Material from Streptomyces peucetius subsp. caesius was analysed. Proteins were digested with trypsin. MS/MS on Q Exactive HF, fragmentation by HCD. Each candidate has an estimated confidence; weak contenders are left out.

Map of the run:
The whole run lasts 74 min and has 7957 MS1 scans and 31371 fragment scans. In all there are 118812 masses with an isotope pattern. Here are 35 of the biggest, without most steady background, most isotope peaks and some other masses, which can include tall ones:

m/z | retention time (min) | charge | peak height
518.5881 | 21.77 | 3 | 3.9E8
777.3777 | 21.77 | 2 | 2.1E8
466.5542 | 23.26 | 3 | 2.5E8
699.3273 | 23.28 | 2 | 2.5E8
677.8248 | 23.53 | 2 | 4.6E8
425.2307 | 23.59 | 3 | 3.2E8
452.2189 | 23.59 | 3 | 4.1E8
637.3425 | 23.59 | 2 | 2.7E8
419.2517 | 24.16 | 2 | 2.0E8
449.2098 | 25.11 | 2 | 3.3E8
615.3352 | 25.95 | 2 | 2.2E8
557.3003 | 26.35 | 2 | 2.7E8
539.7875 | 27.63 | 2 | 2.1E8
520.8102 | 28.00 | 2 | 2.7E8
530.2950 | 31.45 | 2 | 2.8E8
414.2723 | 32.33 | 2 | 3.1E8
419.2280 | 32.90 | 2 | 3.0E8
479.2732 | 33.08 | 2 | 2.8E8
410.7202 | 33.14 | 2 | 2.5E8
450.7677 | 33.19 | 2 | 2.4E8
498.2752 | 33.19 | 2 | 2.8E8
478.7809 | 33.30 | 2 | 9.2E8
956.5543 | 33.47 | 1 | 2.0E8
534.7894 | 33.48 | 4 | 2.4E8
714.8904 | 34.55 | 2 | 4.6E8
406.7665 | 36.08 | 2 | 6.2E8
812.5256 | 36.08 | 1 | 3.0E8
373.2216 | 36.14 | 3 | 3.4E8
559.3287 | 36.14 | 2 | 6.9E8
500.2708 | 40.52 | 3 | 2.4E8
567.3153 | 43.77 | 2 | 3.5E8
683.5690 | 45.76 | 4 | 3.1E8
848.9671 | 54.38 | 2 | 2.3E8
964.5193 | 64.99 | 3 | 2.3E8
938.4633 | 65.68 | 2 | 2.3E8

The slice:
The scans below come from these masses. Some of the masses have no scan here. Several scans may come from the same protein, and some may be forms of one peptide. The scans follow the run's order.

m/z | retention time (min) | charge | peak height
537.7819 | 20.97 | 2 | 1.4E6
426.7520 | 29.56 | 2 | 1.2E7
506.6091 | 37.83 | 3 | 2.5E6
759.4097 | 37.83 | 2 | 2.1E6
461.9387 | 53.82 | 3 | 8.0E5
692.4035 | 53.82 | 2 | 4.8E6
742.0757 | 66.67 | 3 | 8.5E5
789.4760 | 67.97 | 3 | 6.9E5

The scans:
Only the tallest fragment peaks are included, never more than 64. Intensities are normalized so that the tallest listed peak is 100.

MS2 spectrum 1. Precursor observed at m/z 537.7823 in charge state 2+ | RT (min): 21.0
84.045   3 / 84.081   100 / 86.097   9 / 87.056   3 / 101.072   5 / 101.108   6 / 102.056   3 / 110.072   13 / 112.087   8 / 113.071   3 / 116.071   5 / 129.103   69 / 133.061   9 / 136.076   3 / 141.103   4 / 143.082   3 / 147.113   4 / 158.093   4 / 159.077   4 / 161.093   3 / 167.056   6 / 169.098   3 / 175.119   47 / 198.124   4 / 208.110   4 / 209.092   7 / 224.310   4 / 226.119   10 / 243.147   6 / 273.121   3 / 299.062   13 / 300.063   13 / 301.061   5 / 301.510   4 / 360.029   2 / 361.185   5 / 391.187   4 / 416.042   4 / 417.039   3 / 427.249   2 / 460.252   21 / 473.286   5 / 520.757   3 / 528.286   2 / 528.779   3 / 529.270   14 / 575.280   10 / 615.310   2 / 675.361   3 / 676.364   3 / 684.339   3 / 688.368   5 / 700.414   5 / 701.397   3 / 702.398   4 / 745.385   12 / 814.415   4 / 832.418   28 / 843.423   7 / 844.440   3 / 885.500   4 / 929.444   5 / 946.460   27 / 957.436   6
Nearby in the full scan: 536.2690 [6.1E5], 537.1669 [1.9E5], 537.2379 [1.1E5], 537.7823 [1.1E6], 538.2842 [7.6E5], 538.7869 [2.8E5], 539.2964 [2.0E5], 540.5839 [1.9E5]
Match: KNSGLDVADR (99%)
Matched peaks: 84.081 immonium K-NH3, 175.119 y1, 832.418 y8, 946.460 y9, 460.252 y4, 529.270 precursor-NH3++, 745.385 y7, 226.119 b2-NH3, 575.280 y5, 86.097 immonium L/I, 112.087 immonium R-NH3, 101.108 a1, 243.147 b2, 688.368 y6, 361.185 y3, 814.415 y8-H2O, 158.093 y1-NH3, 528.779 precursor-H2O++, 87.056 immonium N, 273.121 y2-NH3, 615.310 b6

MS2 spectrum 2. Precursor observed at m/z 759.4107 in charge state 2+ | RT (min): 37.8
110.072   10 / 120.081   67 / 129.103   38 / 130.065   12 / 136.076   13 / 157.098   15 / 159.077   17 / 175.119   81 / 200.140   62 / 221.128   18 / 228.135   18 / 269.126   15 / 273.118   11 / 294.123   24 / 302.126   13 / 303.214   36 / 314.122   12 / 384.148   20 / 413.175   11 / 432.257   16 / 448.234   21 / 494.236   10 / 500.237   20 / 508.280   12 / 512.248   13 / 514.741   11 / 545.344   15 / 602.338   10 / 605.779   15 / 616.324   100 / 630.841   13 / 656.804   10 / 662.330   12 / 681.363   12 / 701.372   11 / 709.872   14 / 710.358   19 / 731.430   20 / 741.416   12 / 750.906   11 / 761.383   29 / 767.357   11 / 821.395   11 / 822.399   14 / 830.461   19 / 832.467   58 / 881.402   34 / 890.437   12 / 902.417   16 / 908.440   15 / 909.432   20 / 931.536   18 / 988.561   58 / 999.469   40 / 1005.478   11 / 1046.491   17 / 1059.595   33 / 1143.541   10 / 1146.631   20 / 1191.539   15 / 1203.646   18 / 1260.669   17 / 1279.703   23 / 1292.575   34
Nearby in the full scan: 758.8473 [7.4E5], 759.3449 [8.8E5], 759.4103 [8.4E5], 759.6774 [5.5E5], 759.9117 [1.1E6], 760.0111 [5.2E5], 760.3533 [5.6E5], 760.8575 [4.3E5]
Match: VGTGGSAGVTWLEKR (99%)
Matched peaks: 175.119 y1, 832.467 y6, 988.561 y8, 129.103 a2, 303.214 y2, 1059.595 y9, 1146.631 y10, 1203.646 y11, 228.135 internal AGV, 931.536 y7, 1260.669 y12, 432.257 y3, 157.098 b2, 545.344 y4, 709.872 y14++, 512.248 b7-H2O, 630.841 y12++, 681.363 y13++, 273.118 internal GTGG

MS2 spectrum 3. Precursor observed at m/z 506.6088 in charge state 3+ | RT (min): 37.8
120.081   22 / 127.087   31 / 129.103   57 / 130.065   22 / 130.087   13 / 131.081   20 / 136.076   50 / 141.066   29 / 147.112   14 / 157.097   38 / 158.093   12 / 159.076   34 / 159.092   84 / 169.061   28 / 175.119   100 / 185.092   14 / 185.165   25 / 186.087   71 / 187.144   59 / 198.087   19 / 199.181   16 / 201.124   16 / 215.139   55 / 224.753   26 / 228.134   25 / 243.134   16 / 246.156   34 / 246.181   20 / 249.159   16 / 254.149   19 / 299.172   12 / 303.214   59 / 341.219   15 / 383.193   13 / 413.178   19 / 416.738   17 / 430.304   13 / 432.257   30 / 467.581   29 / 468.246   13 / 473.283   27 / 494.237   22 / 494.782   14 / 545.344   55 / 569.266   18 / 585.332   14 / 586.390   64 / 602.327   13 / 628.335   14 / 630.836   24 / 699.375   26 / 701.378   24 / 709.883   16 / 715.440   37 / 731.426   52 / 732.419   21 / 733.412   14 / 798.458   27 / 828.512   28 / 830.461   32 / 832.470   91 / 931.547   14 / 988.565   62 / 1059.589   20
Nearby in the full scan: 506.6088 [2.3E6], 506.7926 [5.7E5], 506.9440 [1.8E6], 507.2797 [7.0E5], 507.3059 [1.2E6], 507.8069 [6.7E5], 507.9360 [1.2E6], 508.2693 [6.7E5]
Same neutral mass as scan 2, in a different charge state and at about the same time. Shared peaks include scan 2's y3, y4, y6, y7, y8, y9, y12++ and y14++.
Match: VGTGGSAGVTWLEKR (99%)
Matched peaks: 175.119 y1, 832.470 y6, 159.092 immonium W, 988.565 y8, 303.214 y2, 129.103 a2, 545.344 y4, 215.139 internal LE-CO, 731.426 y5, 157.097 b2, 159.076 internal GT, 432.257 y3, 141.066 internal GT-H2O, 228.134 internal AGV, 630.836 y12++, 131.081 internal GT-CO, 1059.589 y9, 569.266 b8-H2O, 416.738 y6++, 201.124 internal VT, 709.883 y14++, 243.134 internal LE, 931.547 y7, 494.782 y8++, 602.327 y11++, 158.093 y1-NH3

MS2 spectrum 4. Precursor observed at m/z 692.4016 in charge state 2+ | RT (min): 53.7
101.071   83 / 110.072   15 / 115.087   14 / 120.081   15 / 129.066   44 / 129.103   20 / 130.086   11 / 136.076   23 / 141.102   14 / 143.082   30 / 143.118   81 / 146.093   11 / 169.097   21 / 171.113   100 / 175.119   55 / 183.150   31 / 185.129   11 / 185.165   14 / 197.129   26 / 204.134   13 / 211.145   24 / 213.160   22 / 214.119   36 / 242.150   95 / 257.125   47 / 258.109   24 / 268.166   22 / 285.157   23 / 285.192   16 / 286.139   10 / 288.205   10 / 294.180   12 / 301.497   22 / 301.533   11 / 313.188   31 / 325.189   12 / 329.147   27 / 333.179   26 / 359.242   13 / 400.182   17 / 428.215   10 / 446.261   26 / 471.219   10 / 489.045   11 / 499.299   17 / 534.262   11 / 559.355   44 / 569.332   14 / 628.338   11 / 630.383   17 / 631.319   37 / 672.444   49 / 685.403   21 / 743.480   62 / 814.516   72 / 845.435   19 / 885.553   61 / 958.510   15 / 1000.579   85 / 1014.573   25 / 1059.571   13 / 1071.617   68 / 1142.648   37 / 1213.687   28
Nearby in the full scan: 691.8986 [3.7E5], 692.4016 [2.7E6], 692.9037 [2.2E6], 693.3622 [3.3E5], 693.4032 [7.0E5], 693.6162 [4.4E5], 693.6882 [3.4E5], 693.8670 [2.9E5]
Match: AVAAADAAALSLALR (99%)
Matched peaks: 171.113 b2, 242.150 b3, 1000.579 y10, 143.118 a2, 814.516 y8, 1071.617 y11, 743.480 y7, 885.553 y9, 175.119 y1, 672.444 y6, 559.355 y5, 1142.648 y12, 214.119 internal AAA, 313.188 b4, 143.082 internal AA, 1213.687 y13, 329.147 internal AAAD, 258.109 internal AAD, 285.192 a4, 115.087 internal AA-CO, 359.242 y3, 185.129 internal AL, 288.205 y2

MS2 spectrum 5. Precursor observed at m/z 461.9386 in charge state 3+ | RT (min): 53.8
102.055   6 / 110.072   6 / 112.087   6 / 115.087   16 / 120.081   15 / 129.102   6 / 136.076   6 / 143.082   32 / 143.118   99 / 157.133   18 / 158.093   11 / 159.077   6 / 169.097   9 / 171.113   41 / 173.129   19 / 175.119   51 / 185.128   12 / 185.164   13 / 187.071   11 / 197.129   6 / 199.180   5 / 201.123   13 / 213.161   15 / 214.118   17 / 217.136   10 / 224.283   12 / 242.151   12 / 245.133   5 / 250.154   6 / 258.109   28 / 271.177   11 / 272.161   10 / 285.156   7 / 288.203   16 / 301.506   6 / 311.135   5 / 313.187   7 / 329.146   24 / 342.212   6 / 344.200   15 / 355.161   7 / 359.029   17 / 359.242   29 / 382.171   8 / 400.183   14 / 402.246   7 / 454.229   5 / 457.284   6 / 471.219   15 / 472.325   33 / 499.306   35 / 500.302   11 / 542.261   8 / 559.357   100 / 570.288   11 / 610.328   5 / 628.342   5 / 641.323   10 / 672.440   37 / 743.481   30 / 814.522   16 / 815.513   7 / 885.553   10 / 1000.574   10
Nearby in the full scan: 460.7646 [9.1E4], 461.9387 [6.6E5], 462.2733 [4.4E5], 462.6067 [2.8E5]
Same neutral mass as scan 4, at another charge and at about the same time. The peaks in common include that scan's y2, y3, y5, y6, y7, y8, y9 and y10.
Match: AVAAADAAALSLALR (99%)
Matched peaks: 559.357 y5, 143.118 a2, 175.119 y1, 171.113 b2, 672.440 y6, 472.325 y4, 143.082 internal AA, 743.481 y7, 359.242 y3, 258.109 internal AAD, 329.146 internal AAAD, 173.129 internal LS-CO, 157.133 internal AL-CO, 214.118 internal AAA, 814.522 y8, 115.087 internal AA-CO, 288.203 y2, 201.123 internal LS, 242.151 b3, 185.128 internal AL, 570.288 b7, 158.093 y1-NH3, 271.177 y2-NH3, 187.071 internal AD, 641.323 b8, 885.553 y9, 1000.574 y10, 272.161 internal ALS, 313.187 b4, 159.077 internal AD-CO, 342.212 y3-NH3, 112.087 immonium R-NH3

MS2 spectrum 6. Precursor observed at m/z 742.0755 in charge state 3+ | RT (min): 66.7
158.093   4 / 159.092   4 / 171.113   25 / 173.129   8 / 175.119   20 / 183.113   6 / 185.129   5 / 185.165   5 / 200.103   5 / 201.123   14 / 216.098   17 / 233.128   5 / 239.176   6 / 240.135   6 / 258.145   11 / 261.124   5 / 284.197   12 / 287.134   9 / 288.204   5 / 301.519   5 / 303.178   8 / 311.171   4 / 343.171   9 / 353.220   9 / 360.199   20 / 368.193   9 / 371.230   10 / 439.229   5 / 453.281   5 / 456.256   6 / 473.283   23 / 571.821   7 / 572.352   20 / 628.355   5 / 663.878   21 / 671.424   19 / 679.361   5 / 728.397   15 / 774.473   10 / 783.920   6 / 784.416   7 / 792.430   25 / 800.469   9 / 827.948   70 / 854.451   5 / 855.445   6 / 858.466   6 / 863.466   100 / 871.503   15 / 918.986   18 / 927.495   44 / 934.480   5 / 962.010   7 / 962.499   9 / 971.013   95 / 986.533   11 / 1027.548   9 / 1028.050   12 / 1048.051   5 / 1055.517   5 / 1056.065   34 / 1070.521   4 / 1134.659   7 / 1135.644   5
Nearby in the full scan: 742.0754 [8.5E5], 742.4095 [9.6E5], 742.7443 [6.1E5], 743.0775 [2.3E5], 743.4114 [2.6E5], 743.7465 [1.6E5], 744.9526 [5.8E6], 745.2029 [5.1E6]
Match: LGLSQAAQEALRDAEVVIGGAR (99%)
Matched peaks: 863.466 y17++, 971.013 y19++, 827.948 y16++, 927.495 y18++, 1056.065 y21++, 171.113 b2, 792.430 y15++, 473.283 y5, 663.878 y13++, 175.119 y1, 572.352 y6, 360.199 y4, 671.424 y7, 918.986 y18-NH3++, 216.098 internal SQ, 728.397 y14++, 871.503 y9, 201.123 internal LS, 1028.050 y20++ isotope, 284.197 b3, 258.145 internal GLS, 986.533 y10, 371.230 b4, 962.499 y19-NH3++, 287.134 internal SQA, 800.469 y8, 343.171 y4-NH3, 353.220 b4-H2O, 1027.548 y20++, 173.129 internal LS-CO, 303.178 y3, 784.416 y15-NH3++ isotope, 571.821 y11++, 962.010 y19-H2O++, 240.135 internal GLS-H2O, 456.256 y5-NH3, 783.920 y15-NH3++, 183.113 internal LS-H2O, 200.103 internal QA, 628.355 y12++, 185.129 internal AL, 158.093 y1-NH3

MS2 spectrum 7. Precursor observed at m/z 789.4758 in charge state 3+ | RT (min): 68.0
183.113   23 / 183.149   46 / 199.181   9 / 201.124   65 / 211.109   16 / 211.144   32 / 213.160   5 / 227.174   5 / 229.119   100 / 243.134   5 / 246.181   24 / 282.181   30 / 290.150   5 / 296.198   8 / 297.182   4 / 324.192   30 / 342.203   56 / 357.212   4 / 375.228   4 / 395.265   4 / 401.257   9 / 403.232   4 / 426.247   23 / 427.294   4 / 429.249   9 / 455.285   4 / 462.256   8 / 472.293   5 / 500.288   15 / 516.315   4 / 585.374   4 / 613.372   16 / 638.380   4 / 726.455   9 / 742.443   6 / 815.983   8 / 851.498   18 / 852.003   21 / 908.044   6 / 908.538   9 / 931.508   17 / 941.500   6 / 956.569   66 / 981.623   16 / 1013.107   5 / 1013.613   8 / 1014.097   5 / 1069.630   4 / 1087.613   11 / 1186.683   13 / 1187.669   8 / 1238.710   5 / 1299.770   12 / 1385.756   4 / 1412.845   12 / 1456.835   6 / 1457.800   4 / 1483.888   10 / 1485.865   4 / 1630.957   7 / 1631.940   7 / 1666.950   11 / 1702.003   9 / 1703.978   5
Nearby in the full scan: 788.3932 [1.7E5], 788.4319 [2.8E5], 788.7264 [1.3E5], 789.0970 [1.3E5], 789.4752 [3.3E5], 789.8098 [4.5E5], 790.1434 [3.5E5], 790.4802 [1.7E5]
Match: EVLLPIAFALLVRPGTTLSEVK (99%)
Matched peaks: 229.119 b2, 956.569 y18++, 201.124 a2, 342.203 b3, 183.149 internal LP-CO, 211.144 internal LP, 324.192 b3-H2O, 282.181 internal PIA, 246.181 y2, 852.003 y16++ isotope, 851.498 y16++, 931.508 y9, 613.372 internal PIAFAL, 211.109 b2-H2O, 500.288 internal PIAFA, 1186.683 y11, 1299.770 y12, 1412.845 y13, 1087.613 y10, 1483.888 y14, 199.181 internal LL-CO, 429.249 internal PIAF, 1702.003 y16, 908.538 y17++ isotope, 462.256 y4, 815.983 y15++, 1013.613 y19++ isotope, 1630.957 y15, 908.044 y17++, 742.443 y14++, 290.150 internal AFA, 1013.107 y19++, 213.160 internal VL, 227.174 internal LL, 395.265 internal LPIA, 427.294 a4, 375.228 y3, 455.285 b4, 357.212 y3-H2O, 403.232 internal IAFA

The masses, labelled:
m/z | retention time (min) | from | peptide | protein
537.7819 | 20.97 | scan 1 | KNSGLDVADR | ileS
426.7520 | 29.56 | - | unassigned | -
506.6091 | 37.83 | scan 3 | VGTGGSAGVTWLEKR | -
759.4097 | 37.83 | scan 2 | VGTGGSAGVTWLEKR | -
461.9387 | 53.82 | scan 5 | AVAAADAAALSLALR | ileS
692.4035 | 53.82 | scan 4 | AVAAADAAALSLALR | ileS
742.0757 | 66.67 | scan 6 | LGLSQAAQEALRDAEVVIGGAR | -
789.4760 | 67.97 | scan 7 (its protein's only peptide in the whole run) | EVLLPIAFALLVRPGTTLSEVK | pheA (rests on one peptide)

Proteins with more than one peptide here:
- Scans 1, 4 and 5: 2 peptides of Isoleucine--tRNA ligase (ileS, A0ABY6I3Z1). These scans cover residues 895-909 and 977-986 of its 1045 residues.